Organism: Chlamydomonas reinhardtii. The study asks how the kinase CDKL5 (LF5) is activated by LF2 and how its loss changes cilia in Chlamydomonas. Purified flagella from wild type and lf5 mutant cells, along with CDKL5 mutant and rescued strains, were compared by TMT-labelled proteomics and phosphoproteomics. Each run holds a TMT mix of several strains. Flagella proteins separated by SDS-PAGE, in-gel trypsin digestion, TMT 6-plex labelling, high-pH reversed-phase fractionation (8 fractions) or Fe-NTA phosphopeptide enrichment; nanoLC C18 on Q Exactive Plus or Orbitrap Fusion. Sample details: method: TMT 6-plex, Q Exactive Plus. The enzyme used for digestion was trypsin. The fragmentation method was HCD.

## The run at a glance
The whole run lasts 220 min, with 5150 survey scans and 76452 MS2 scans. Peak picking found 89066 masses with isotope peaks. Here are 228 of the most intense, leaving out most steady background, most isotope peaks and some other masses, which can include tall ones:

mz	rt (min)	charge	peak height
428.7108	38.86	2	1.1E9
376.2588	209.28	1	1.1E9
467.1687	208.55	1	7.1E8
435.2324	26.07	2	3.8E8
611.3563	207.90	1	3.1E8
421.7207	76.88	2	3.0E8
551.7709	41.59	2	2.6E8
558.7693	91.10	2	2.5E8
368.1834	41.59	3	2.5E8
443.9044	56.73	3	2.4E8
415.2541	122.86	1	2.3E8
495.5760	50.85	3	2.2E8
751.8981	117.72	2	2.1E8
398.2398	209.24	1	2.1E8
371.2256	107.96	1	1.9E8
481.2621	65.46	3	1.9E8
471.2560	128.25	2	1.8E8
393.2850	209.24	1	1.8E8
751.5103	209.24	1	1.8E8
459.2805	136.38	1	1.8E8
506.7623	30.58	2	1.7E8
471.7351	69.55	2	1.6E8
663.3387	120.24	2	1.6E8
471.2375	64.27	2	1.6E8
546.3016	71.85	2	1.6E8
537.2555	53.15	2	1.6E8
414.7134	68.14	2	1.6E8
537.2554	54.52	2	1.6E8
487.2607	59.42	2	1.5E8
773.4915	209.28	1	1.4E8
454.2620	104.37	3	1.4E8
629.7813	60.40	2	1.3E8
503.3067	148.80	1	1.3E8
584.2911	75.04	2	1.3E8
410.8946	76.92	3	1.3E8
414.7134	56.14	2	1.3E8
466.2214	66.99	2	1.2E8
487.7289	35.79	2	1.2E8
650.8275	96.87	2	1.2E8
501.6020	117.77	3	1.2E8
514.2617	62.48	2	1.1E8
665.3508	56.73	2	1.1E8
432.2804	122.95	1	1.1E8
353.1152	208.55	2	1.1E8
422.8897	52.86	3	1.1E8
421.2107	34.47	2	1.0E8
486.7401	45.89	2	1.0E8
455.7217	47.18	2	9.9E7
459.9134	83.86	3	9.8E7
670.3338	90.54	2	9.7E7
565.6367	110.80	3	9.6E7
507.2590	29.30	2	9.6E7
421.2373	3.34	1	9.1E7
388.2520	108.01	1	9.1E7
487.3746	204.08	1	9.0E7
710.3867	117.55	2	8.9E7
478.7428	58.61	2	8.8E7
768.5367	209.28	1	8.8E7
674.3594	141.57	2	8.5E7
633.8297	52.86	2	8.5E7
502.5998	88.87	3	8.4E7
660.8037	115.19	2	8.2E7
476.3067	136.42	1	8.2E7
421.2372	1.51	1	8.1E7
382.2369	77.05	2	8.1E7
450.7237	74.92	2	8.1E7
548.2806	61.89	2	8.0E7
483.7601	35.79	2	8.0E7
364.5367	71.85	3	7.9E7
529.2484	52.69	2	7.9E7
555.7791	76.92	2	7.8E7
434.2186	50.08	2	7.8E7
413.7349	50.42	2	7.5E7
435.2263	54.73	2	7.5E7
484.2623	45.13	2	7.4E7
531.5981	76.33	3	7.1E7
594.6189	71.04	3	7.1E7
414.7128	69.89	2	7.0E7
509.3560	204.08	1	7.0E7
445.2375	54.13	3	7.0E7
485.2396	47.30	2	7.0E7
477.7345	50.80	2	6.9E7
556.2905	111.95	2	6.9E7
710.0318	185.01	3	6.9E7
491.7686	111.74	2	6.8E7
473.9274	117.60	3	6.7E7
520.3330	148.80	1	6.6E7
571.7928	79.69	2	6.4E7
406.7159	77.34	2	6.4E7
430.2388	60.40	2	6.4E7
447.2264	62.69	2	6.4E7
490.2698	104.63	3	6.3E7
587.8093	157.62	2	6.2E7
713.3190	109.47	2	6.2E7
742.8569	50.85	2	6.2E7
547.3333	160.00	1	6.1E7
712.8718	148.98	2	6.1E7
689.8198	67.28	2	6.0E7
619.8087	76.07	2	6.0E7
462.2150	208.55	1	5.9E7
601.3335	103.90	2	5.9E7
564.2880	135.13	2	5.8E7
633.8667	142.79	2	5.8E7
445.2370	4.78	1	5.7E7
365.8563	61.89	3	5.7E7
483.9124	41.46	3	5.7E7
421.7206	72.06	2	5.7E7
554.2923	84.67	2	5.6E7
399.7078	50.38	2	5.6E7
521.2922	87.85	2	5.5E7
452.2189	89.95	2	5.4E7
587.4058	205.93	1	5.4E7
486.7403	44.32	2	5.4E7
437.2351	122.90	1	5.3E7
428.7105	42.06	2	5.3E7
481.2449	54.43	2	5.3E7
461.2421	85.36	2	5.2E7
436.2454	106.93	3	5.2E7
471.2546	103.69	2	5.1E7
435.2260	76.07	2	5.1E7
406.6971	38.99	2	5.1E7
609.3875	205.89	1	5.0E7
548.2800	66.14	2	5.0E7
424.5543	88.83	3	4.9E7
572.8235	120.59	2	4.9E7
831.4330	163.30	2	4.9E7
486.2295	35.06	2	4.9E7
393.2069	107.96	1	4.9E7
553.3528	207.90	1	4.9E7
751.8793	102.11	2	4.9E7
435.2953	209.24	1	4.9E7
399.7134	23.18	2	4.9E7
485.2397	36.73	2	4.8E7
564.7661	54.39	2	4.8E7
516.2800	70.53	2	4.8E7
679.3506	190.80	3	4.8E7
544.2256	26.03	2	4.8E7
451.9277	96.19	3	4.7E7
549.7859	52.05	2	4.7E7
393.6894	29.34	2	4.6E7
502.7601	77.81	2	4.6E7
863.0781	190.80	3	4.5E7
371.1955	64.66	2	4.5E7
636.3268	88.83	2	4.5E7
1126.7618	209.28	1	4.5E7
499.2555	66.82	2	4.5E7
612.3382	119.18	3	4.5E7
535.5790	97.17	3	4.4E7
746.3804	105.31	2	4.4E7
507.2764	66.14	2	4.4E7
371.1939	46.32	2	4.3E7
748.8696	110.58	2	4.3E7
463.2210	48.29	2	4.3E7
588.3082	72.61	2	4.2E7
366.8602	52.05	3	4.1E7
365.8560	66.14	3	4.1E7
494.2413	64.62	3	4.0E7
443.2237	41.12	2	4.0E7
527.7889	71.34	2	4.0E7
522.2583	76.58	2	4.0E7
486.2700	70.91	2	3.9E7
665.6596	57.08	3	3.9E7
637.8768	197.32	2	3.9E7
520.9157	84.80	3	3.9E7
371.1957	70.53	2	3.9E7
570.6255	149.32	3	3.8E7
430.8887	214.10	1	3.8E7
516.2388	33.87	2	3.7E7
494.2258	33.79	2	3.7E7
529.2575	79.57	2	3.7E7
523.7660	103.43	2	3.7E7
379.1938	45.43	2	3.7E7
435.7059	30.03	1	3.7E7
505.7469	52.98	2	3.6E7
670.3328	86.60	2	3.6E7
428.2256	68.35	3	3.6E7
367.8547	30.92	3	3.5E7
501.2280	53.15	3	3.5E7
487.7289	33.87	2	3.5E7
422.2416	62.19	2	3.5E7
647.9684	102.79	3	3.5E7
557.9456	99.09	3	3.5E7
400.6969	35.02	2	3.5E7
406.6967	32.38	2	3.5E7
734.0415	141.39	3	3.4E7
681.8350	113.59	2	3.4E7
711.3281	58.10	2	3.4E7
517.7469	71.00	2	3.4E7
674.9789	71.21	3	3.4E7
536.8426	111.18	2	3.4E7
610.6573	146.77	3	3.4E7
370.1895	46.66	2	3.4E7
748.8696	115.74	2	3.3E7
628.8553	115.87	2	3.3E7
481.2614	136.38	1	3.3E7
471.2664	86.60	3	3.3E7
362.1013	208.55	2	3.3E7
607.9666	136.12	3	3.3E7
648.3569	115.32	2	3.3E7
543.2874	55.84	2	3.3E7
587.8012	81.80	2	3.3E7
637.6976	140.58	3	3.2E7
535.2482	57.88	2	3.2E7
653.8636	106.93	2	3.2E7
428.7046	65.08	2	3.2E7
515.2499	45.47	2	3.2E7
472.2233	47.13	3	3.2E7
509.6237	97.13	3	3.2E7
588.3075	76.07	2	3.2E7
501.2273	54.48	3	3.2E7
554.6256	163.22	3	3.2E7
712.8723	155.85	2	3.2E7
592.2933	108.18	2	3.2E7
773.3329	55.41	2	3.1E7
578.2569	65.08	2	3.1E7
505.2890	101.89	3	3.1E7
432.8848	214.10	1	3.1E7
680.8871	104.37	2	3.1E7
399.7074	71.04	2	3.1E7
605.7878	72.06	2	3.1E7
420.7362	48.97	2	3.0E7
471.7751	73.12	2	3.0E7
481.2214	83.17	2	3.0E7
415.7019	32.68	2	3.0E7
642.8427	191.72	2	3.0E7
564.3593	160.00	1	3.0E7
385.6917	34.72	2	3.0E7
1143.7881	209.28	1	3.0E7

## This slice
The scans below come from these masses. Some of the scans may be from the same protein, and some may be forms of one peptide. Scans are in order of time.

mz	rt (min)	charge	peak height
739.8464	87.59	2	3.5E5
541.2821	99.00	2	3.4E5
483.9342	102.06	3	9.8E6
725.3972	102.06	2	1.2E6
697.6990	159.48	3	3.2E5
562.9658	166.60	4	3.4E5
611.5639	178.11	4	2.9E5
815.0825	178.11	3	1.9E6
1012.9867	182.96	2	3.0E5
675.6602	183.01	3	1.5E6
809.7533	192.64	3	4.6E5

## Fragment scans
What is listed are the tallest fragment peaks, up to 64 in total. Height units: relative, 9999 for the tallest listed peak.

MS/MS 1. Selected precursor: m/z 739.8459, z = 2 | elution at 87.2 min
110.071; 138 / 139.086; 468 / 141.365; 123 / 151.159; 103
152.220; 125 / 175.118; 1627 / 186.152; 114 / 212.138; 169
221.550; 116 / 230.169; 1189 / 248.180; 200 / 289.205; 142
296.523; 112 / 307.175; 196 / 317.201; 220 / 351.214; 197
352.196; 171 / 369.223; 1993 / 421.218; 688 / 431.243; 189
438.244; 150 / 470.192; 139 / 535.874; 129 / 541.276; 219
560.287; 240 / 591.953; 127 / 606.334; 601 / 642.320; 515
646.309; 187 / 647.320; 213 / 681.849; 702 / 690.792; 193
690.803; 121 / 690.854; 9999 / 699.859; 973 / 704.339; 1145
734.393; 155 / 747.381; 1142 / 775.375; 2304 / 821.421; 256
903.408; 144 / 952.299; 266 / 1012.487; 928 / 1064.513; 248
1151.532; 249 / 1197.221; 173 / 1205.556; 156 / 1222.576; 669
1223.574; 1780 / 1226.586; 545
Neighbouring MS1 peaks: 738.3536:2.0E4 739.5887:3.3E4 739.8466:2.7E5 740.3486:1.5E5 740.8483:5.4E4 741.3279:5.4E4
Best match: [+229.1629]-SGGESGAPAS[+79.9663]PPR
Confidence: 99%
Protein: Uncharacterized protein (CHLRE_17g710700v5, A0A2K3CPL2)
Fragment ions: 175.118 (y1) | 230.169 (cleaved tag) | 289.205 (a1) | 317.201 (b1) | 351.214 (y3-H2O) | 352.196 (y3-NH3) | 369.223 (y3) | 431.243 (b3) | 438.244 (y4-H3PO4) | 560.287 (b4) | 606.334 (y6-H3PO4) | 647.320 (b5) | 690.854 (precursor-H3PO4²⁺) | 704.339 (b6) | 734.393 (y8-H3PO4) | 747.381 (a7) | 775.375 (b7) | 821.421 (y9-H3PO4) | 1012.487 (b10-H3PO4) | 1064.513 (y12-H3PO4)

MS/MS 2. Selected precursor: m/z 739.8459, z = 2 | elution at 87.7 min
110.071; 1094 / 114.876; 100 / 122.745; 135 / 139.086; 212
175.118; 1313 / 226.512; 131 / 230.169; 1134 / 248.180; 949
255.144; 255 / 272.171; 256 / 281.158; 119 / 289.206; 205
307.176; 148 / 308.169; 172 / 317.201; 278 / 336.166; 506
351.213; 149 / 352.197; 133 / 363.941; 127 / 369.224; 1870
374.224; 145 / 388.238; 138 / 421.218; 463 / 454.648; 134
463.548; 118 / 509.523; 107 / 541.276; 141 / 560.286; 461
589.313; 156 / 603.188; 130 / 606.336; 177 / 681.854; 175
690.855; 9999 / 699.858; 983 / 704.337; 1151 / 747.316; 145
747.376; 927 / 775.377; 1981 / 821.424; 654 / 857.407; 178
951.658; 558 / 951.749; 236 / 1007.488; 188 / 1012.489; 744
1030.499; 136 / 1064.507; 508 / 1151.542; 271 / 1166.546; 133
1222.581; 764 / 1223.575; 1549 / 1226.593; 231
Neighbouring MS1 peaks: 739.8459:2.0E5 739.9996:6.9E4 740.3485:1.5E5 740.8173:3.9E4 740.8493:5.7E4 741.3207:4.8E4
The same precursor as scan 1. The peaks in common include scan 1's b1, b4, b6, b7, y1 and y3.
Best match: [+229.1629]-SGGESGAPAS[+79.9663]PPR
Confidence: 99%
Protein: Uncharacterized protein (CHLRE_17g710700v5, A0A2K3CPL2)
Fragment ions: 175.118 (y1) | 230.169 (cleaved tag) | 255.144 (y2-NH3) | 272.171 (y2) | 289.206 (a1) | 317.201 (b1) | 351.213 (y3-H2O) | 352.197 (y3-NH3) | 369.224 (y3) | 374.224 (b2) | 560.286 (b4) | 606.336 (y6-H3PO4) | 690.855 (precursor-H3PO4²⁺) | 704.337 (b6) | 747.376 (a7) | 775.377 (b7) | 821.424 (y9-H3PO4) | 1007.488 (y11-H3PO4) | 1012.489 (b10-H3PO4) | 1064.507 (y12-H3PO4)

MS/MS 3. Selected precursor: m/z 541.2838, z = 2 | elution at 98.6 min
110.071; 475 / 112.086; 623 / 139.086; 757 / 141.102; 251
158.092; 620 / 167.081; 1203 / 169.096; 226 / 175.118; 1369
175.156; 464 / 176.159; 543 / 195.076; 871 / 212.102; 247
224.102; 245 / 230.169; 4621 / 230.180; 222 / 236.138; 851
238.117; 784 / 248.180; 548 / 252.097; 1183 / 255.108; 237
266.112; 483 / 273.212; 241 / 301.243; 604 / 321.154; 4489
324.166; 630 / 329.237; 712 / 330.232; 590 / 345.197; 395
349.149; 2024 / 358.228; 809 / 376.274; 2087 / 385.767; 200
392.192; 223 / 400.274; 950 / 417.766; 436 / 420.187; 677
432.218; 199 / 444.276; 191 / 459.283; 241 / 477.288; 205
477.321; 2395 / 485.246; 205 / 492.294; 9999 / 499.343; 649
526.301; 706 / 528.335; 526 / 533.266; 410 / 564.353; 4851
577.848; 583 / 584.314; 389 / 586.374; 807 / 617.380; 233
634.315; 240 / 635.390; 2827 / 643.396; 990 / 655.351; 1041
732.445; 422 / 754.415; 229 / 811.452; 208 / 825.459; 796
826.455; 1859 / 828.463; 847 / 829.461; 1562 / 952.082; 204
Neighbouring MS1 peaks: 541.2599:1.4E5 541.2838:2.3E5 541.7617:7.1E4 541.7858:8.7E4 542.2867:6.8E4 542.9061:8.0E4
Best match: [+229.1629]-VAVSGPS[+79.9663]R
Confidence: 99%
Protein: Uncharacterized protein (CHLRE_09g387900v5, A0A2K3DDQ0)
Fragment ions: 112.086 (imm R-NH3) | 158.092 (y1-NH3) | 175.118 (y1) | 230.169 (cleaved tag) | 301.243 (a1) | 329.237 (b1) | 400.274 (b2) | 485.246 (y5-H3PO4) | 492.294 (precursor-H3PO4²⁺) | 499.343 (b3) | 584.314 (y6-H3PO4) | 586.374 (b4) | 643.396 (b5) | 655.351 (y7-H3PO4)

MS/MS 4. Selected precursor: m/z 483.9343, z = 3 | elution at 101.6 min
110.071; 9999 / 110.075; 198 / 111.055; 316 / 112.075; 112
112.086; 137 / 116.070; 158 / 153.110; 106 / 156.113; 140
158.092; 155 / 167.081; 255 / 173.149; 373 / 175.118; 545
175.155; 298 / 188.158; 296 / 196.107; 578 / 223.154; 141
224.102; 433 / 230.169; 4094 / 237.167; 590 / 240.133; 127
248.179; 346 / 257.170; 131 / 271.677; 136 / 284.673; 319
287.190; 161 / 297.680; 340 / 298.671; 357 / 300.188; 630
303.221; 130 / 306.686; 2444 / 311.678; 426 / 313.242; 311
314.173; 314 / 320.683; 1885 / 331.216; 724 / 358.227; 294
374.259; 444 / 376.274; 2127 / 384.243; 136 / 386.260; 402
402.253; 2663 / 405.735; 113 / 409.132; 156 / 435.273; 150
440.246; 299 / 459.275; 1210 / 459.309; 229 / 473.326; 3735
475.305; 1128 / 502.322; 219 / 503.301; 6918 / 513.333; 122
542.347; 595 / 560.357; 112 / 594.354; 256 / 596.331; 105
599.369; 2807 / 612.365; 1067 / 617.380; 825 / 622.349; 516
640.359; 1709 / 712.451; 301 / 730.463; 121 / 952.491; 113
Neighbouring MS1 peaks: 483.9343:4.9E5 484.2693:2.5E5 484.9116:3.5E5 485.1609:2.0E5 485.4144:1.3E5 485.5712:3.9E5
Best match: [+229.1629]-TATHLGS[+79.9663]PK[+229.1629]
Confidence: 99%
Protein: Flagellar associated protein (CHLRE_06g297200v5, A0A2K3DQN7)
Fragment ions: 110.071 (imm H) | 230.169 (cleaved tag) | 237.167 (y2²⁺) | 271.677 (y3-H3PO4²⁺) | 300.188 (y4-H3PO4²⁺) | 303.221 (a1) | 311.678 (b4-H2O²⁺) | 320.683 (b4²⁺) | 331.216 (b1) | 374.259 (a2) | 376.274 (y1) | 384.243 (b2-H2O) | 402.253 (b2) | 405.735 (b6²⁺) | 440.246 (b7-H3PO4²⁺) | 473.326 (y2) | 475.305 (a3) | 503.301 (b3) | 542.347 (y3-H3PO4) | 599.369 (y4-H3PO4) | 612.365 (a4) | 622.349 (b4-H2O) | 640.359 (b4) | 712.451 (y5-H3PO4)

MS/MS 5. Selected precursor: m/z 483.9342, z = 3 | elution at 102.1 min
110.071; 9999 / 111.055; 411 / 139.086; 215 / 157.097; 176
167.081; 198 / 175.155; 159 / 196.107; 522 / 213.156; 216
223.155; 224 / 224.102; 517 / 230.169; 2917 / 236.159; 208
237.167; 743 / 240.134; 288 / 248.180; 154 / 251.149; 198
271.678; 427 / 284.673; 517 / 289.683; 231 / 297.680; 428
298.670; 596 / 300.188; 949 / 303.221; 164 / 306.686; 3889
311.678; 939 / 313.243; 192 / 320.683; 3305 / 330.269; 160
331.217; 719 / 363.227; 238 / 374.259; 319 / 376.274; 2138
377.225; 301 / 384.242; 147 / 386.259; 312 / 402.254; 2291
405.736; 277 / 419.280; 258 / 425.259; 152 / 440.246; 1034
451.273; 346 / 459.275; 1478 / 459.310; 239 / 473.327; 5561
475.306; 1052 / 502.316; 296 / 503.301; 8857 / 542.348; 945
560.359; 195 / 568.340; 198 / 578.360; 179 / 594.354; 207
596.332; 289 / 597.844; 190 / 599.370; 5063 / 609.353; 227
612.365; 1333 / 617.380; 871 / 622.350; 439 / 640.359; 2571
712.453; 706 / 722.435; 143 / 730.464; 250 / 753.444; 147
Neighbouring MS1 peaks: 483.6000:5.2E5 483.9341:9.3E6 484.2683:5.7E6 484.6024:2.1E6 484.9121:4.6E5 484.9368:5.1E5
The same precursor as scan 4. The peaks in common include scan 4's b2, b3, b4, b4²⁺, b6²⁺, y1, y2 and y2²⁺.
Best match: [+229.1629]-TATHLGS[+79.9663]PK[+229.1629]
Confidence: 99%
Protein: Flagellar associated protein (CHLRE_06g297200v5, A0A2K3DQN7)
Fragment ions: 110.071 (imm H) | 223.155 (HL-CO internal) | 230.169 (cleaved tag) | 237.167 (y2²⁺) | 251.149 (HL internal) | 271.678 (y3-H3PO4²⁺) | 300.188 (y4-H3PO4²⁺) | 303.221 (a1) | 311.678 (b4-H2O²⁺) | 320.683 (b4²⁺) | 331.217 (b1) | 374.259 (a2) | 376.274 (y1) | 377.225 (b5²⁺) | 384.242 (b2-H2O) | 402.254 (b2) | 405.736 (b6²⁺) | 425.259 (y6-H3PO4²⁺) | 440.246 (b7-H3PO4²⁺) | 451.273 (precursor-H3PO4³⁺) | 473.327 (y2) | 475.306 (a3) | 503.301 (b3) | 542.348 (y3-H3PO4) | 599.370 (y4-H3PO4) | 612.365 (a4) | 622.350 (b4-H2O) | 640.359 (b4) | 712.453 (y5-H3PO4) | 753.444 (b5)

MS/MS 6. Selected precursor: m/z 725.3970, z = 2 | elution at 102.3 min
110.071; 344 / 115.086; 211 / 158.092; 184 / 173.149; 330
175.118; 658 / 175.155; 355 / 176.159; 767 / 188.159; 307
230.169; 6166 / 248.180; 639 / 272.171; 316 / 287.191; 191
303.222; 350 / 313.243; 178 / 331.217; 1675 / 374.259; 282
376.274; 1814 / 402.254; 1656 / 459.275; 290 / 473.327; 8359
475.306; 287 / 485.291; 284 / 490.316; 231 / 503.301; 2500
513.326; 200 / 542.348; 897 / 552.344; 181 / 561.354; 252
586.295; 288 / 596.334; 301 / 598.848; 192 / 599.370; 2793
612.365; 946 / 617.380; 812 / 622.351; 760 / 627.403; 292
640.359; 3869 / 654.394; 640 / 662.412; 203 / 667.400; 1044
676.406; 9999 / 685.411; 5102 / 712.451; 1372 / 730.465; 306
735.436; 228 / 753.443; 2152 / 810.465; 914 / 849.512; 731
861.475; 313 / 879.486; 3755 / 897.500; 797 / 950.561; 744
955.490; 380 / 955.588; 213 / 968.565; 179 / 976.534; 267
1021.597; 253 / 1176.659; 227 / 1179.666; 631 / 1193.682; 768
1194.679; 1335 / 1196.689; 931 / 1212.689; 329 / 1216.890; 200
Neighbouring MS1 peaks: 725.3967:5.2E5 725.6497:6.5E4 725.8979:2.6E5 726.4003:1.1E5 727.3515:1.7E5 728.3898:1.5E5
The same neutral mass as scan 5, in a different charge state and at about the same time. Recurring here: that scan's b1, b2, b3, b4, b5, y1 and y2.
Best match: [+229.1629]-TATHLGS[+79.9663]PK[+229.1629]
Confidence: 99%
Protein: Flagellar associated protein (CHLRE_06g297200v5, A0A2K3DQN7)
Fragment ions: 110.071 (imm H) | 230.169 (cleaved tag) | 303.222 (a1) | 331.217 (b1) | 374.259 (a2) | 376.274 (y1) | 402.254 (b2) | 473.327 (y2) | 475.306 (a3) | 485.291 (b3-H2O) | 503.301 (b3) | 542.348 (y3-H3PO4) | 599.370 (y4-H3PO4) | 612.365 (a4) | 622.351 (b4-H2O) | 640.359 (b4) | 676.406 (precursor-H3PO4²⁺) | 712.451 (y5-H3PO4) | 735.436 (b5-H2O) | 753.443 (b5) | 810.465 (b6) | 849.512 (y6-H3PO4) | 879.486 (b7-H3PO4) | 950.561 (y7-H3PO4) | 976.534 (b8-H3PO4) | 1021.597 (y8-H3PO4)

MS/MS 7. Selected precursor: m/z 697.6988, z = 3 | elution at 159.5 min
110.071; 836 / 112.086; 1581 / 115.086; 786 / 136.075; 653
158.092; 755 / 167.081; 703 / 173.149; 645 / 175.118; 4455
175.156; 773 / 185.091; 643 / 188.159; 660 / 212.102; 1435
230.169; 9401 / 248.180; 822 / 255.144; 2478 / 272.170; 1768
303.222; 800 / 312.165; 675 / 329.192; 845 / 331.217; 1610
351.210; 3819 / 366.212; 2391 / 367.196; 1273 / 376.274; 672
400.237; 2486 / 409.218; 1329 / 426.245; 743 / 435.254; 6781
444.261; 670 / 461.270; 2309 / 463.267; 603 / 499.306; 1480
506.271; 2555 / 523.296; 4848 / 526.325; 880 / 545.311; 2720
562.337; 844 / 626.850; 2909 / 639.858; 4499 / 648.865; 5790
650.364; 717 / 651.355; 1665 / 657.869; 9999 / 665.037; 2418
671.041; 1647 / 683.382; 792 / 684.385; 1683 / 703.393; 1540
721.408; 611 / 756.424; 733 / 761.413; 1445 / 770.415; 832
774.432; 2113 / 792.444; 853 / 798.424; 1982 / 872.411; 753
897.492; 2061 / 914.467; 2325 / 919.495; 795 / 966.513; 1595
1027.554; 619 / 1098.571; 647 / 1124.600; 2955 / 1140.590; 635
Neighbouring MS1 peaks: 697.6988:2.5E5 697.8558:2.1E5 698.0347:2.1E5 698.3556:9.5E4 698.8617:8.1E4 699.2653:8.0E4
Best match: [+229.1629]-LSDRVS[+79.9663]PLGSSPNVTPR
Confidence: 99%
Protein: Protein kinase domain-containing protein (CHLRE_17g705350v5, A0A2K3CP73)
Fragment ions: 112.086 (imm R-NH3) | 158.092 (y1-NH3) | 175.118 (y1) | 230.169 (cleaved tag) | 255.144 (y2-NH3) | 272.170 (y2) | 351.210 (b4²⁺) | 435.254 (b6-H3PO4²⁺) | 545.311 (b3) | 665.037 (precursor-H3PO4³⁺) | 683.382 (y6) | 684.385 (b4-NH3) | 761.413 (b13-H3PO4²⁺) | 770.415 (y7) | 914.467 (y9) | 1027.554 (y10) | 1124.600 (y11)

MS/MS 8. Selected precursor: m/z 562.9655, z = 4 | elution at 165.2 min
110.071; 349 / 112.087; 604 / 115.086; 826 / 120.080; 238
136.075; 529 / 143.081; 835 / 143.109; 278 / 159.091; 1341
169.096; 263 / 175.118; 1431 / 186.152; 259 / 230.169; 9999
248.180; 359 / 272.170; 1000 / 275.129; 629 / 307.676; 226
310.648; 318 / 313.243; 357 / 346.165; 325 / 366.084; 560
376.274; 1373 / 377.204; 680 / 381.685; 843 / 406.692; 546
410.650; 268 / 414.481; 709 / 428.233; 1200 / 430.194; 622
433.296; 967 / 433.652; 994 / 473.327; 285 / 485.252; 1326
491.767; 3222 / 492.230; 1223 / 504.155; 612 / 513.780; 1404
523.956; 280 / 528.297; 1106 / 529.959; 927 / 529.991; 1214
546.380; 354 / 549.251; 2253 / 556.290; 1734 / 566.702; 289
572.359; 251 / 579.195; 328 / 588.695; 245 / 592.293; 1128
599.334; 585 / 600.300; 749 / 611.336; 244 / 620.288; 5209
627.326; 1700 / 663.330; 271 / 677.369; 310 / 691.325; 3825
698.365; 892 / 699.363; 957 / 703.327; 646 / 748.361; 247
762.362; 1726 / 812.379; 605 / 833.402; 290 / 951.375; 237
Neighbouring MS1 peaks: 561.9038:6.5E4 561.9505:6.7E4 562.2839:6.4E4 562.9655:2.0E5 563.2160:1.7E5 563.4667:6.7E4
Best match: no reliable match

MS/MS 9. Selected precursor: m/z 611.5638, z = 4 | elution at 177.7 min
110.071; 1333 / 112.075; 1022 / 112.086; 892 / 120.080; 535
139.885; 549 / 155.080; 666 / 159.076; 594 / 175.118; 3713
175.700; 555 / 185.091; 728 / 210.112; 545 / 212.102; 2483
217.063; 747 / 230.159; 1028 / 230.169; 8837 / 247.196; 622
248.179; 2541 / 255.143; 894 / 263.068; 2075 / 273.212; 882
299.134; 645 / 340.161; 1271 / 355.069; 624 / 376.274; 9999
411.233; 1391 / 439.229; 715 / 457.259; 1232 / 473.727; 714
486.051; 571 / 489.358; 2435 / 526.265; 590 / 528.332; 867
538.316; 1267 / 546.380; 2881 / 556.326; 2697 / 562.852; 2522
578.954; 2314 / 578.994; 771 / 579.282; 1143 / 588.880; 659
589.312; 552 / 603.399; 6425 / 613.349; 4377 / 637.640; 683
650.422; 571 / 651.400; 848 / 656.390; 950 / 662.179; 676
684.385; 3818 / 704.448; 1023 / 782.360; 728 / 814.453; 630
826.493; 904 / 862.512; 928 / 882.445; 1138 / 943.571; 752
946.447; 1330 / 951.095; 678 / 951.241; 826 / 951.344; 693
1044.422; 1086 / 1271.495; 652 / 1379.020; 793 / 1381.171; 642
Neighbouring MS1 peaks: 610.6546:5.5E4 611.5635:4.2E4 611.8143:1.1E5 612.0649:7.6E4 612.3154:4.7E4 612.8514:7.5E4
Best match: [+229.1629]-TGS[+79.9663]VGAM[+15.9949]DPGGAGVVGTTGGLK[+229.1629]
Confidence: 75%
Competing matches: [+229.1629]-T[+79.9663]GSVGAM[+15.9949]DPGGAGVVGTTGGLK[+229.1629] 25%
Protein: Flagellar associated protein (CHLRE_06g297200v5, A0A2K3DQN7)
Fragment ions (first sequence): 155.080 (PG internal) | 159.076 (GT internal) | 212.102 (PGG internal) | 230.169 (cleaved tag) | 263.068 (M[+15.9949]D internal) | 340.161 (PGGAG internal) | 376.274 (y1) | 439.229 (PGGAGV internal) | 457.259 (b3-H3PO4) | 489.358 (y2) | 546.380 (y3) | 556.326 (b4-H3PO4) | 603.399 (y4) | 613.349 (b5-H3PO4) | 684.385 (b6-H3PO4) | 704.448 (y5) | 782.360 (b6) | 862.512 (y7) | 943.571 (y8-H2O) | 946.447 (b8-H3PO4) | 1044.422 (b8)

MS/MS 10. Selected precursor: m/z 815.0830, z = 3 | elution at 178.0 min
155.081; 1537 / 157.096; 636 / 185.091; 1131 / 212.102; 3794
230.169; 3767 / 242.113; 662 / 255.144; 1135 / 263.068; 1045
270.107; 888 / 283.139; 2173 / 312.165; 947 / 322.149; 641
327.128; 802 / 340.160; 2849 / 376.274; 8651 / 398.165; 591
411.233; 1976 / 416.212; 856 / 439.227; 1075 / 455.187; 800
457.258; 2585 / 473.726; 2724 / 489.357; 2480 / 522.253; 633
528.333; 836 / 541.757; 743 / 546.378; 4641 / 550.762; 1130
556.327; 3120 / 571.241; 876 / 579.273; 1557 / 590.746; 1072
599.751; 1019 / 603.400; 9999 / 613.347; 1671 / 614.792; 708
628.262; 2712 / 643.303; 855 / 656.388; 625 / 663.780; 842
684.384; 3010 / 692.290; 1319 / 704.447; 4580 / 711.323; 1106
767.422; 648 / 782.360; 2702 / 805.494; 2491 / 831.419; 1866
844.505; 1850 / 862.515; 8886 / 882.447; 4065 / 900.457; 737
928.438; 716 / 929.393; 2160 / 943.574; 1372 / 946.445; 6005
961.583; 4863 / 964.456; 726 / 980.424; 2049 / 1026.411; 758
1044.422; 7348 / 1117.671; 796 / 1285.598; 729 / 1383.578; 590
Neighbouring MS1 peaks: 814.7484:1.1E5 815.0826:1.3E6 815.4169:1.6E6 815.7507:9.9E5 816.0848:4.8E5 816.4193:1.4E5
Best match: [+229.1629]-T[+79.9663]GSVGAM[+15.9949]DPGGAGVVGTTGGLK[+229.1629]
Confidence: 65%
Competing matches: [+229.1629]-TGS[+79.9663]VGAM[+15.9949]DPGGAGVVGTTGGLK[+229.1629] 35%
Protein: Flagellar associated protein (CHLRE_06g297200v5, A0A2K3DQN7)
Fragment ions (first sequence): 155.081 (PG internal) | 157.096 (VG internal) | 212.102 (PGG internal) | 230.169 (cleaved tag) | 263.068 (M[+15.9949]D internal) | 270.107 (DPG internal) | 283.139 (PGGA internal) | 327.128 (DPGG internal) | 340.160 (PGGAG internal) | 376.274 (y1) | 439.227 (PGGAGV internal) | 457.258 (b3-H3PO4) | 489.357 (y2) | 546.378 (y3) | 556.327 (b4-H3PO4) | 603.400 (y4) | 613.347 (b5-H3PO4) | 684.384 (b6-H3PO4) | 704.447 (y5) | 711.323 (b5) | 782.360 (b6) | 805.494 (y6) | 831.419 (b7-H3PO4) | 844.505 (y7-H2O) | 862.515 (y7) | 929.393 (b7) | 943.574 (y8-H2O) | 946.445 (b8-H3PO4) | 961.583 (y8) | 980.424 (b8-CH4SO) | 1026.411 (b8-H2O) | 1044.422 (b8) | 1117.671 (y10) | 1285.598 (b13-H3PO4) | 1383.578 (b13)

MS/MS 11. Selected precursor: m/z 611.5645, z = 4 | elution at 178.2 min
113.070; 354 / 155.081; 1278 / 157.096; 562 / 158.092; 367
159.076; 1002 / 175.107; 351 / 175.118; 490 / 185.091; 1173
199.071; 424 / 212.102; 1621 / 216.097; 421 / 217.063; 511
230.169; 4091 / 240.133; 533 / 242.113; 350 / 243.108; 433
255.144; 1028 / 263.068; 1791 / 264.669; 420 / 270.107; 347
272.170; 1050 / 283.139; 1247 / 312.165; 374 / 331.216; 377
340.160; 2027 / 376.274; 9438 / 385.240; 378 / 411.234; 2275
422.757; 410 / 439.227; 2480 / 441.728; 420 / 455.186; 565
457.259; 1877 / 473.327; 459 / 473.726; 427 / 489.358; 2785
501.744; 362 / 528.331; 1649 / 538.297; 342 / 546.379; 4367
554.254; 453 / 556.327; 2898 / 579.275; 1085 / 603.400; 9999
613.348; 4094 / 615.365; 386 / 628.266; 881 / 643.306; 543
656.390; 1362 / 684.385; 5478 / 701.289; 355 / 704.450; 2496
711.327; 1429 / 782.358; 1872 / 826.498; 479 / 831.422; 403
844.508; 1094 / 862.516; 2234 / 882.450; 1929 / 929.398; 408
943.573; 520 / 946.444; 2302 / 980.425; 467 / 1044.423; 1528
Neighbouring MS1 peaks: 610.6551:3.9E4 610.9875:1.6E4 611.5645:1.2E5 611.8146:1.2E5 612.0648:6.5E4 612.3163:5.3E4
Best match: [+229.1629]-TGS[+79.9663]VGAM[+15.9949]DPGGAGVVGTTGGLK[+229.1629]
Confidence: 95%
Protein: Flagellar associated protein (CHLRE_06g297200v5, A0A2K3DQN7)
Fragment ions: 155.081 (PG internal) | 157.096 (VG internal) | 159.076 (GT internal) | 212.102 (PGG internal) | 216.097 (TGG internal) | 230.169 (cleaved tag) | 243.108 (GGAG internal) | 263.068 (M[+15.9949]D internal) | 270.107 (DPG internal) | 283.139 (PGGA internal) | 331.216 (b1) | 340.160 (PGGAG internal) | 376.274 (y1) | 422.757 (y7-H2O²⁺) | 439.227 (PGGAGV internal) | 457.259 (b3-H3PO4) | 489.358 (y2) | 546.379 (y3) | 556.327 (b4-H3PO4) | 603.400 (y4) | 613.348 (b5-H3PO4) | 684.385 (b6-H3PO4) | 704.450 (y5) | 711.327 (b5) | 782.358 (b6) | 831.422 (b7-H3PO4) | 844.508 (y7-H2O) | 862.516 (y7) | 929.398 (b7) | 943.573 (y8-H2O) | 946.444 (b8-H3PO4) | 980.425 (b8-CH4SO) | 1044.423 (b8)

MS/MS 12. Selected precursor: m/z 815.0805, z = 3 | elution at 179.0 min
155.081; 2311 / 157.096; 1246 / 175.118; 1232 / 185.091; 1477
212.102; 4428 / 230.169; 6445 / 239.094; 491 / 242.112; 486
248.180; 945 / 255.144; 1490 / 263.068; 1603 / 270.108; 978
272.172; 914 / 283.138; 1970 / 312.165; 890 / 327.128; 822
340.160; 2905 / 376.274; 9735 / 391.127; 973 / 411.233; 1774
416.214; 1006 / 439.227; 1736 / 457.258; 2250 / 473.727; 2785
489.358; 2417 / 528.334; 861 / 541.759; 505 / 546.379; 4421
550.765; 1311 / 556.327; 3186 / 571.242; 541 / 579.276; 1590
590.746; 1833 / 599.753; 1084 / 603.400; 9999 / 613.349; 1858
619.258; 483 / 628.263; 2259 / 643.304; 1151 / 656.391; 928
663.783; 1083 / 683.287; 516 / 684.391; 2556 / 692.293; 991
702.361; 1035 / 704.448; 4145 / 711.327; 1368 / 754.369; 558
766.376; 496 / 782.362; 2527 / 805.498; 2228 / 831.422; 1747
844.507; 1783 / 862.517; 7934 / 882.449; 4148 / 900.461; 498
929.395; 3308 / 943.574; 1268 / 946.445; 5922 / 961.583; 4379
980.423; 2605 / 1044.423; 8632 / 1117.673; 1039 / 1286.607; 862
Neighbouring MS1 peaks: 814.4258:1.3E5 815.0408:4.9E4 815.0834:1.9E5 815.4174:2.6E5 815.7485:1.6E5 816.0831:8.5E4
Same neutral mass as scan 11, in a different charge state. The peaks in common include that scan's b7, b8, y1, y2, y3, y4, y5 and y7.
Best match: [+229.1629]-TGS[+79.9663]VGAM[+15.9949]DPGGAGVVGTTGGLK[+229.1629]
Confidence: 55%
Competing matches: [+229.1629]-T[+79.9663]GSVGAM[+15.9949]DPGGAGVVGTTGGLK[+229.1629] 45%
Protein: Flagellar associated protein (CHLRE_06g297200v5, A0A2K3DQN7)
Fragment ions (first sequence): 155.081 (PG internal) | 157.096 (VG internal) | 212.102 (PGG internal) | 230.169 (cleaved tag) | 263.068 (M[+15.9949]D internal) | 270.108 (DPG internal) | 283.138 (PGGA internal) | 327.128 (DPGG internal) | 340.160 (PGGAG internal) | 376.274 (y1) | 391.127 (GAM[+15.9949]D internal) | 439.227 (PGGAGV internal) | 457.258 (b3-H3PO4) | 489.358 (y2) | 546.379 (y3) | 556.327 (b4-H3PO4) | 603.400 (y4) | 613.349 (b5-H3PO4) | 684.391 (b6-H3PO4) | 704.448 (y5) | 711.327 (b5) | 754.369 (a6) | 782.362 (b6) | 805.498 (y6) | 831.422 (b7-H3PO4) | 844.507 (y7-H2O) | 862.517 (y7) | 929.395 (b7) | 943.574 (y8-H2O) | 946.445 (b8-H3PO4) | 961.583 (y8) | 980.423 (b8-CH4SO) | 1044.423 (b8) | 1117.673 (y10)

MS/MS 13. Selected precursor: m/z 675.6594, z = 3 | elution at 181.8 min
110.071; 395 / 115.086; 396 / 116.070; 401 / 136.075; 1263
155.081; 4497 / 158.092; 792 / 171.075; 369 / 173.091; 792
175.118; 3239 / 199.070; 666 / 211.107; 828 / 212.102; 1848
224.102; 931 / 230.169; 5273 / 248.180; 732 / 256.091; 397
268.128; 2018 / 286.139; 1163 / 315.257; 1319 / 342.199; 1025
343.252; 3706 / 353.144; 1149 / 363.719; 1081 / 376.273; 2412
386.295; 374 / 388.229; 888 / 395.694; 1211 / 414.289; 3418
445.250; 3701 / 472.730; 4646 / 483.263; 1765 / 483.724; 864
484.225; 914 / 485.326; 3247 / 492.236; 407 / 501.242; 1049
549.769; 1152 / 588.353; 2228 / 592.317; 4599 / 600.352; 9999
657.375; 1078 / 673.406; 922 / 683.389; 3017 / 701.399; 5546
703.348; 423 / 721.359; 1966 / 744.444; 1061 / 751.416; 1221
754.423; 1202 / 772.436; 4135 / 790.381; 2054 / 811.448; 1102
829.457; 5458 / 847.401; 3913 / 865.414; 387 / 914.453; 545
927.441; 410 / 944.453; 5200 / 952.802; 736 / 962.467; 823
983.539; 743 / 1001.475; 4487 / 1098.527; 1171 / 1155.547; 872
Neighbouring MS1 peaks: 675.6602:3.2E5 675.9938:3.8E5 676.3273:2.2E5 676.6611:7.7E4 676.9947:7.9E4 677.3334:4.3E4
Best match: [+229.1629]-LAADTAGPGPGS[+79.9663]EFGGGVR
Confidence: 99%
Protein: Flagellar associated protein (CHLRE_06g297200v5, A0A2K3DQN7)
Fragment ions: 155.081 (GP internal) | 158.092 (y1-NH3) | 173.091 (TA internal) | 175.118 (y1) | 212.102 (GPG internal) | 230.169 (cleaved tag) | 315.257 (a1) | 343.252 (b1) | 386.295 (a2) | 388.229 (y4) | 395.694 (y8-H3PO4²⁺) | 414.289 (b2) | 445.250 (y5) | 472.730 (y10-H3PO4²⁺) | 485.326 (b3) | 501.242 (y11-H3PO4²⁺) | 549.769 (y12-H3PO4²⁺) | 592.317 (y6) | 600.352 (b4) | 673.406 (a5) | 683.389 (b5-H2O) | 701.399 (b5) | 703.348 (y7-H2O) | 721.359 (y7) | 744.444 (a6) | 754.423 (b6-H2O) | 772.436 (b6) | 790.381 (y8-H3PO4) | 811.448 (b7-H2O) | 829.457 (b7) | 847.401 (y9-H3PO4) | 944.453 (y10-H3PO4) | 983.539 (b9) | 1001.475 (y11-H3PO4) | 1098.527 (y12-H3PO4) | 1155.547 (y13-H3PO4)

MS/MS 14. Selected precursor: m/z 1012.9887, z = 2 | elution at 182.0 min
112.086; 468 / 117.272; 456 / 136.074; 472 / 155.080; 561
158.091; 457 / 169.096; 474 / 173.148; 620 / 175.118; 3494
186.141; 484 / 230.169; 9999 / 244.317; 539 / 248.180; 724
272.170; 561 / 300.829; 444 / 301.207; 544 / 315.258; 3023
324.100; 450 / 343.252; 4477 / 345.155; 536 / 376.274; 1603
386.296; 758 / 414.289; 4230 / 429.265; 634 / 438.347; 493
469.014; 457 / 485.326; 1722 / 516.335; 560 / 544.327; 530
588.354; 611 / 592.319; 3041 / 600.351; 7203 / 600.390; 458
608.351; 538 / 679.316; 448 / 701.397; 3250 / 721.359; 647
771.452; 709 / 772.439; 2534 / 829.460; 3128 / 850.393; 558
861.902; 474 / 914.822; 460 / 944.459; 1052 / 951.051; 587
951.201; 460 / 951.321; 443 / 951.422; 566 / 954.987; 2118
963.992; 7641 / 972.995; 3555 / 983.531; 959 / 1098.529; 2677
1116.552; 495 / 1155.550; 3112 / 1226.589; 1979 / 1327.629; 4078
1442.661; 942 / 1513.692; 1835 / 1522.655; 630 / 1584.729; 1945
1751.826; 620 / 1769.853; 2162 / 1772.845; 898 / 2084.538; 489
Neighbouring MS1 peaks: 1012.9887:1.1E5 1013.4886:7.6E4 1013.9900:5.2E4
The same neutral mass as scan 13, at another charge and at about the same time. The peaks in common include scan 13's b4, b5, b6, b7, b9, y1, y6 and y7.
Best match: [+229.1629]-LAADTAGPGPGS[+79.9663]EFGGGVR
Confidence: 99%
Protein: Flagellar associated protein (CHLRE_06g297200v5, A0A2K3DQN7)
Fragment ions: 112.086 (imm R-NH3) | 155.080 (GP internal) | 158.091 (y1-NH3) | 175.118 (y1) | 230.169 (cleaved tag) | 315.258 (a1) | 343.252 (b1) | 386.296 (a2) | 414.289 (b2) | 485.326 (b3) | 592.319 (y6) | 600.351 (b4) | 701.397 (b5) | 721.359 (y7) | 772.439 (b6) | 829.460 (b7) | 944.459 (y10-H3PO4) | 963.992 (precursor-H3PO4²⁺) | 983.531 (b9) | 1098.529 (y12-H3PO4) | 1155.550 (y13-H3PO4) | 1226.589 (y14-H3PO4) | 1327.629 (y15-H3PO4) | 1442.661 (y16-H3PO4) | 1513.692 (y17-H3PO4) | 1584.729 (y18-H3PO4)

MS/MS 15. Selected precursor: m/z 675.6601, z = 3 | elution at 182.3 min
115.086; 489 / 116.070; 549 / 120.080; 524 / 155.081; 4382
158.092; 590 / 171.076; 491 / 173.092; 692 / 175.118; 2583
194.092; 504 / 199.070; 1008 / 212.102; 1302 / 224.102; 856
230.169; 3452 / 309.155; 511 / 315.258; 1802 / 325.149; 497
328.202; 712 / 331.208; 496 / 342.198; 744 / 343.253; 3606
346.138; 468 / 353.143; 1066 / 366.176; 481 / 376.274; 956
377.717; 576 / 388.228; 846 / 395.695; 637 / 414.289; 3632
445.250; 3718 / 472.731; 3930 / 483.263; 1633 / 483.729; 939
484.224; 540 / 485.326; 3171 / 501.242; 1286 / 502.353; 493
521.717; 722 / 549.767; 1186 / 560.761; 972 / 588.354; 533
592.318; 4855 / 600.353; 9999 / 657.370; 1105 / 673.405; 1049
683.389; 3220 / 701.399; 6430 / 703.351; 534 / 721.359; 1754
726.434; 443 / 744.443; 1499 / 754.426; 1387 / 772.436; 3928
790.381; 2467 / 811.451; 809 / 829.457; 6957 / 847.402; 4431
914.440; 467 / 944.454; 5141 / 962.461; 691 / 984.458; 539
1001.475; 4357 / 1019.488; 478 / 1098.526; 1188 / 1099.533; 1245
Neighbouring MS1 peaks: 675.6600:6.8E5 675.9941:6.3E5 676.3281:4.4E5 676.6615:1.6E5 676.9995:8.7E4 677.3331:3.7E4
Same precursor as scan 13. Recurring here: that scan's b5, b6, b7, y1, y4, y5, y6 and y7.
Best match: [+229.1629]-LAADTAGPGPGS[+79.9663]EFGGGVR
Confidence: 99%
Protein: Flagellar associated protein (CHLRE_06g297200v5, A0A2K3DQN7)
Fragment ions: 120.080 (imm F) | 155.081 (GP internal) | 158.092 (y1-NH3) | 173.092 (TA internal) | 175.118 (y1) | 212.102 (GPG internal) | 230.169 (cleaved tag) | 309.155 (GPGP internal) | 315.258 (a1) | 331.208 (y3) | 343.253 (b1) | 388.228 (y4) | 395.695 (y8-H3PO4²⁺) | 414.289 (b2) | 445.250 (y5) | 472.731 (y10-H3PO4²⁺) | 485.326 (b3) | 501.242 (y11-H3PO4²⁺) | 521.717 (y10²⁺) | 549.767 (y12-H3PO4²⁺) | 592.318 (y6) | 600.353 (b4) | 673.405 (a5) | 683.389 (b5-H2O) | 701.399 (b5) | 703.351 (y7-H2O) | 721.359 (y7) | 744.443 (a6) | 754.426 (b6-H2O) | 772.436 (b6) | 790.381 (y8-H3PO4) | 811.451 (b7-H2O) | 829.457 (b7) | 847.402 (y9-H3PO4) | 944.454 (y10-H3PO4) | 1001.475 (y11-H3PO4) | 1098.526 (y12-H3PO4) | 1099.533 (y12-H3PO4 isotope)

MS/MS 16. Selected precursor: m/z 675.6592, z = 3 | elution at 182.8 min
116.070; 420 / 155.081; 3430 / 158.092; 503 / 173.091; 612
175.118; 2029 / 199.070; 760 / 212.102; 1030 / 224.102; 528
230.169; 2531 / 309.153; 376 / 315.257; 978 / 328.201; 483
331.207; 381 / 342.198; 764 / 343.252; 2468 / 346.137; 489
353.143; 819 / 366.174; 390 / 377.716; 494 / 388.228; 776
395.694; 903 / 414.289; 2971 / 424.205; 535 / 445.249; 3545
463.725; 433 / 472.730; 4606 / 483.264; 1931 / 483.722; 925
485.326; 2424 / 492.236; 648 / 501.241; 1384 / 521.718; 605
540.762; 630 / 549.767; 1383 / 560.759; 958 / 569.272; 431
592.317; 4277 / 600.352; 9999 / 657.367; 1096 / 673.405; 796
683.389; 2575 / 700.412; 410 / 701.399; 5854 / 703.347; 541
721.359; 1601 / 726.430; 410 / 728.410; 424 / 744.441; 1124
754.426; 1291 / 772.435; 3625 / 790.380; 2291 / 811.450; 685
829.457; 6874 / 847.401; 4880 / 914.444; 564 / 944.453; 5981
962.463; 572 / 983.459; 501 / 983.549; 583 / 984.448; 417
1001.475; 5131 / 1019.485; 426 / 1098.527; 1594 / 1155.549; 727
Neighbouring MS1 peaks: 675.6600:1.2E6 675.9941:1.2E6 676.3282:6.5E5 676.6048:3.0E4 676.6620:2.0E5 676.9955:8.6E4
The same precursor as scan 13. Shared peaks include that scan's b5, b6, b7, y1, y4, y5, y6 and y7.
Best match: [+229.1629]-LAADTAGPGPGS[+79.9663]EFGGGVR
Confidence: 99%
Protein: Flagellar associated protein (CHLRE_06g297200v5, A0A2K3DQN7)
Fragment ions: 155.081 (GP internal) | 158.092 (y1-NH3) | 173.091 (TA internal) | 175.118 (y1) | 212.102 (GPG internal) | 230.169 (cleaved tag) | 309.153 (GPGP internal) | 315.257 (a1) | 331.207 (y3) | 343.252 (b1) | 388.228 (y4) | 395.694 (y8-H3PO4²⁺) | 414.289 (b2) | 424.205 (y9-H3PO4²⁺) | 445.249 (y5) | 472.730 (y10-H3PO4²⁺) | 485.326 (b3) | 501.241 (y11-H3PO4²⁺) | 521.718 (y10²⁺) | 549.767 (y12-H3PO4²⁺) | 592.317 (y6) | 600.352 (b4) | 673.405 (a5) | 683.389 (b5-H2O) | 701.399 (b5) | 703.347 (y7-H2O) | 721.359 (y7) | 744.441 (a6) | 754.426 (b6-H2O) | 772.435 (b6) | 790.380 (y8-H3PO4) | 811.450 (b7-H2O) | 829.457 (b7) | 847.401 (y9-H3PO4) | 944.453 (y10-H3PO4) | 1001.475 (y11-H3PO4) | 1098.527 (y12-H3PO4) | 1155.549 (y13-H3PO4)

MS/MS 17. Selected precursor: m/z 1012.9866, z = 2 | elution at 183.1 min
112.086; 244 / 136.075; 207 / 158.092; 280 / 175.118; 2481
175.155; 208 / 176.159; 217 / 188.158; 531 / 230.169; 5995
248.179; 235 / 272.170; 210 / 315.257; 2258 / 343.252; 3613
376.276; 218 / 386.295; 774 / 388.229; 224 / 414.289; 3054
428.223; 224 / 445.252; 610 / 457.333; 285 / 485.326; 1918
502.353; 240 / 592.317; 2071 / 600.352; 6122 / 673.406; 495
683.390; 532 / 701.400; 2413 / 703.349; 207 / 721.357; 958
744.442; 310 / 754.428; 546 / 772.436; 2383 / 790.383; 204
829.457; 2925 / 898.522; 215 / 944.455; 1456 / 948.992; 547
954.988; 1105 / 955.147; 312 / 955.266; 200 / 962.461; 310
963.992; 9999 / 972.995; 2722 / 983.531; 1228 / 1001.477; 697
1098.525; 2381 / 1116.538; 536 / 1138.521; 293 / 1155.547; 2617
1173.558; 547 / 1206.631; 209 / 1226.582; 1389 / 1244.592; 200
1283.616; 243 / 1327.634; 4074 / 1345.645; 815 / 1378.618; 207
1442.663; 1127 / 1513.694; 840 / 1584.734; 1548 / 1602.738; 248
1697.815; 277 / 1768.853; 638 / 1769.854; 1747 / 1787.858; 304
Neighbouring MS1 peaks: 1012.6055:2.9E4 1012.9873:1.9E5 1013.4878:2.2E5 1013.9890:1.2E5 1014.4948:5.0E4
The same neutral mass as scan 15, at another charge. Shared peaks include scan 15's b5, b6, b7, y1, y4, y5, y6 and y7.
Best match: [+229.1629]-LAADTAGPGPGS[+79.9663]EFGGGVR
Confidence: 99%
Protein: Flagellar associated protein (CHLRE_06g297200v5, A0A2K3DQN7)
Fragment ions: 112.086 (imm R-NH3) | 158.092 (y1-NH3) | 175.118 (y1) | 230.169 (cleaved tag) | 315.257 (a1) | 343.252 (b1) | 386.295 (a2) | 388.229 (y4) | 414.289 (b2) | 428.223 (y5-NH3) | 445.252 (y5) | 457.333 (a3) | 485.326 (b3) | 592.317 (y6) | 600.352 (b4) | 673.406 (a5) | 683.390 (b5-H2O) | 701.400 (b5) | 703.349 (y7-H2O) | 721.357 (y7) | 744.442 (a6) | 754.428 (b6-H2O) | 772.436 (b6) | 790.383 (y8-H3PO4) | 829.457 (b7) | 944.455 (y10-H3PO4) | 963.992 (precursor-H3PO4²⁺) | 983.531 (b9) | 1001.477 (y11-H3PO4) | 1098.525 (y12-H3PO4) | 1155.547 (y13-H3PO4) | 1206.631 (b12-H3PO4) | 1226.582 (y14-H3PO4) | 1327.634 (y15-H3PO4) | 1442.663 (y16-H3PO4) | 1513.694 (y17-H3PO4) | 1584.734 (y18-H3PO4)

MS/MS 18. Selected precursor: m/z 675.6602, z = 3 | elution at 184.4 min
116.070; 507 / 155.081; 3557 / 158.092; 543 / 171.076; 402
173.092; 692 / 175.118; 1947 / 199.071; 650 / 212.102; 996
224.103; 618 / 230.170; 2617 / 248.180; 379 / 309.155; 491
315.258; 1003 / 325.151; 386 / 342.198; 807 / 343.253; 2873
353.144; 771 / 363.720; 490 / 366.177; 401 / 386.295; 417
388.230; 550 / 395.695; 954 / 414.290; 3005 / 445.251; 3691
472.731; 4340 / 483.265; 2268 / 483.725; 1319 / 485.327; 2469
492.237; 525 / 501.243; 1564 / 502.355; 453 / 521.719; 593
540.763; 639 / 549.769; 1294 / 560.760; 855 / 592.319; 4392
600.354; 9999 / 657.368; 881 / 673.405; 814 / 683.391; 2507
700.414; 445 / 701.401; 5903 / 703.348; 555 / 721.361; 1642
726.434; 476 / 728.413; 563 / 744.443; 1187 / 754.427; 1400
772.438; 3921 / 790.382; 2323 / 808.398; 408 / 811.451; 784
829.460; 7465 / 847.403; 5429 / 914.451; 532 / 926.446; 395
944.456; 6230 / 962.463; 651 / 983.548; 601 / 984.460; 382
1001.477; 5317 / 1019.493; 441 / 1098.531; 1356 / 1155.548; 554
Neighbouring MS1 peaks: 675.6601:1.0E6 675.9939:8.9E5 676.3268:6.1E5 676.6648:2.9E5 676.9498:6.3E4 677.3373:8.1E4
The same neutral mass as scan 17, at another charge. The peaks in common include scan 17's b5, b6, b7, y1, y4, y5, y6 and y7.
Best match: [+229.1629]-LAADTAGPGPGS[+79.9663]EFGGGVR
Confidence: 99%
Protein: Flagellar associated protein (CHLRE_06g297200v5, A0A2K3DQN7)
Fragment ions: 155.081 (GP internal) | 158.092 (y1-NH3) | 173.092 (TA internal) | 175.118 (y1) | 212.102 (GPG internal) | 230.170 (cleaved tag) | 309.155 (GPGP internal) | 315.258 (a1) | 343.253 (b1) | 386.295 (a2) | 388.230 (y4) | 395.695 (y8-H3PO4²⁺) | 414.290 (b2) | 445.251 (y5) | 472.731 (y10-H3PO4²⁺) | 485.327 (b3) | 501.243 (y11-H3PO4²⁺) | 521.719 (y10²⁺) | 549.769 (y12-H3PO4²⁺) | 592.319 (y6) | 600.354 (b4) | 673.405 (a5) | 683.391 (b5-H2O) | 701.401 (b5) | 703.348 (y7-H2O) | 721.361 (y7) | 744.443 (a6) | 754.427 (b6-H2O) | 772.438 (b6) | 790.382 (y8-H3PO4) | 811.451 (b7-H2O) | 829.460 (b7) | 847.403 (y9-H3PO4) | 944.456 (y10-H3PO4) | 1001.477 (y11-H3PO4) | 1098.531 (y12-H3PO4) | 1155.548 (y13-H3PO4)

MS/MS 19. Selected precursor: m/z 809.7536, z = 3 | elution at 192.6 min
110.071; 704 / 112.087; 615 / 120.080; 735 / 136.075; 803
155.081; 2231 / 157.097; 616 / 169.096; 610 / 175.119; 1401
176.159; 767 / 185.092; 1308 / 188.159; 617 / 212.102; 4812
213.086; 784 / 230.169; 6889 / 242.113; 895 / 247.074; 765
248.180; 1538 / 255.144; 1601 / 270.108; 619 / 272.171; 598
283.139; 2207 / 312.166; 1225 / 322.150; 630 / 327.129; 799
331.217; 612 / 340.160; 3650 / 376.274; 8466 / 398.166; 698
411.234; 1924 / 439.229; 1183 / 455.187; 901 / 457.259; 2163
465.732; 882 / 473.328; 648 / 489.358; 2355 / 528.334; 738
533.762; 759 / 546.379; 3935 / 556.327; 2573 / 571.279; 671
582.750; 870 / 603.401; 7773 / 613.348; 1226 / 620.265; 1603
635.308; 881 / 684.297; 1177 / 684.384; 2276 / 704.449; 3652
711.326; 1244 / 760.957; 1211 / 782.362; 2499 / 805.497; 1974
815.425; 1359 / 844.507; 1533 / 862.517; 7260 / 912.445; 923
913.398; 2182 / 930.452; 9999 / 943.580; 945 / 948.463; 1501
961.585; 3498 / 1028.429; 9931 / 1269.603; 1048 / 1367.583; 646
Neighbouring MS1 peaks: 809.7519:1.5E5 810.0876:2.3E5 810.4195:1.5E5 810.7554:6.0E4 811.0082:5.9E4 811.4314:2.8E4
Against scan 11, the neutral mass is about 15.99 Da lighter. Recurring here: that scan's b5, b6, y1, y2, y3, y4, y5 and y7. Shifted by that mass: that scan's b7 to 913.398, b8 to 1028.429.
Best match: [+229.1629]-TGS[+79.9663]VGAMDPGGAGVVGTTGGLK[+229.1629]
Confidence: 95%
Protein: Flagellar associated protein (CHLRE_06g297200v5, A0A2K3DQN7)
Fragment ions: 155.081 (PG internal) | 157.097 (VG internal) | 185.092 (DP-CO internal) | 212.102 (PGG internal) | 213.086 (DP internal) | 230.169 (cleaved tag) | 247.074 (MD internal) | 270.108 (DPG internal) | 283.139 (PGGA internal) | 327.129 (DPGG internal) | 331.217 (b1) | 340.160 (PGGAG internal) | 376.274 (y1) | 439.229 (PGGAGV internal) | 457.259 (b3-H3PO4) | 489.358 (y2) | 546.379 (y3) | 556.327 (b4-H3PO4) | 603.401 (y4) | 613.348 (b5-H3PO4) | 684.384 (b6-H3PO4) | 704.449 (y5) | 711.326 (b5) | 782.362 (b6) | 805.497 (y6) | 815.425 (b7-H3PO4) | 844.507 (y7-H2O) | 862.517 (y7) | 913.398 (b7) | 930.452 (b8-H3PO4) | 943.580 (y8-H2O) | 961.585 (y8) | 1028.429 (b8) | 1269.603 (b13-H3PO4) | 1367.583 (b13)

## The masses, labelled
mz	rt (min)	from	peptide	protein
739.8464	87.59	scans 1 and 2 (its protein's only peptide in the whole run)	[+229.1629]-SGGESGAPAS[+79.9663]PPR	Uncharacterized protein (A0A2K3CPL2) (rests on one peptide)
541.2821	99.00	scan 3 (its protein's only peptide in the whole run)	[+229.1629]-VAVSGPS[+79.9663]R	Uncharacterized protein (A0A2K3DDQ0) (rests on one peptide)
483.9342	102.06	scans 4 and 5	[+229.1629]-TATHLGS[+79.9663]PK[+229.1629]	Flagellar associated protein (A0A2K3DQN7)
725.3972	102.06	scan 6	[+229.1629]-TATHLGS[+79.9663]PK[+229.1629]	Flagellar associated protein (A0A2K3DQN7)
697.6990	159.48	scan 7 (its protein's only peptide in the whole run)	[+229.1629]-LSDRVS[+79.9663]PLGSSPNVTPR	Protein kinase domain-containing protein (A0A2K3CP73) (rests on one peptide)
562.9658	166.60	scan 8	unassigned	-
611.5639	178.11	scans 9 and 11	[+229.1629]-TGS[+79.9663]VGAM[+15.9949]DPGGAGVVGTTGGLK[+229.1629]	Flagellar associated protein (A0A2K3DQN7)
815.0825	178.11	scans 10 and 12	[+229.1629]-T[+79.9663]GSVGAM[+15.9949]DPGGAGVVGTTGGLK[+229.1629] (site uncertain)	Flagellar associated protein (A0A2K3DQN7)
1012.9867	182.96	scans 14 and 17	[+229.1629]-LAADTAGPGPGS[+79.9663]EFGGGVR	Flagellar associated protein (A0A2K3DQN7)
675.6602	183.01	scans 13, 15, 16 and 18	[+229.1629]-LAADTAGPGPGS[+79.9663]EFGGGVR	Flagellar associated protein (A0A2K3DQN7)
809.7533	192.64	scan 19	[+229.1629]-TGS[+79.9663]VGAMDPGGAGVVGTTGGLK[+229.1629]	Flagellar associated protein (A0A2K3DQN7)

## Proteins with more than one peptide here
- Scans 4, 5, 6, 9, 10, 11, 12, 13, 14, 15, 16, 17, 18 and 19: 3 peptides of Flagellar associated protein (CHLRE_06g297200v5, A0A2K3DQN7). These scans cover residues 235-256 and 298-325 of its 446 residues.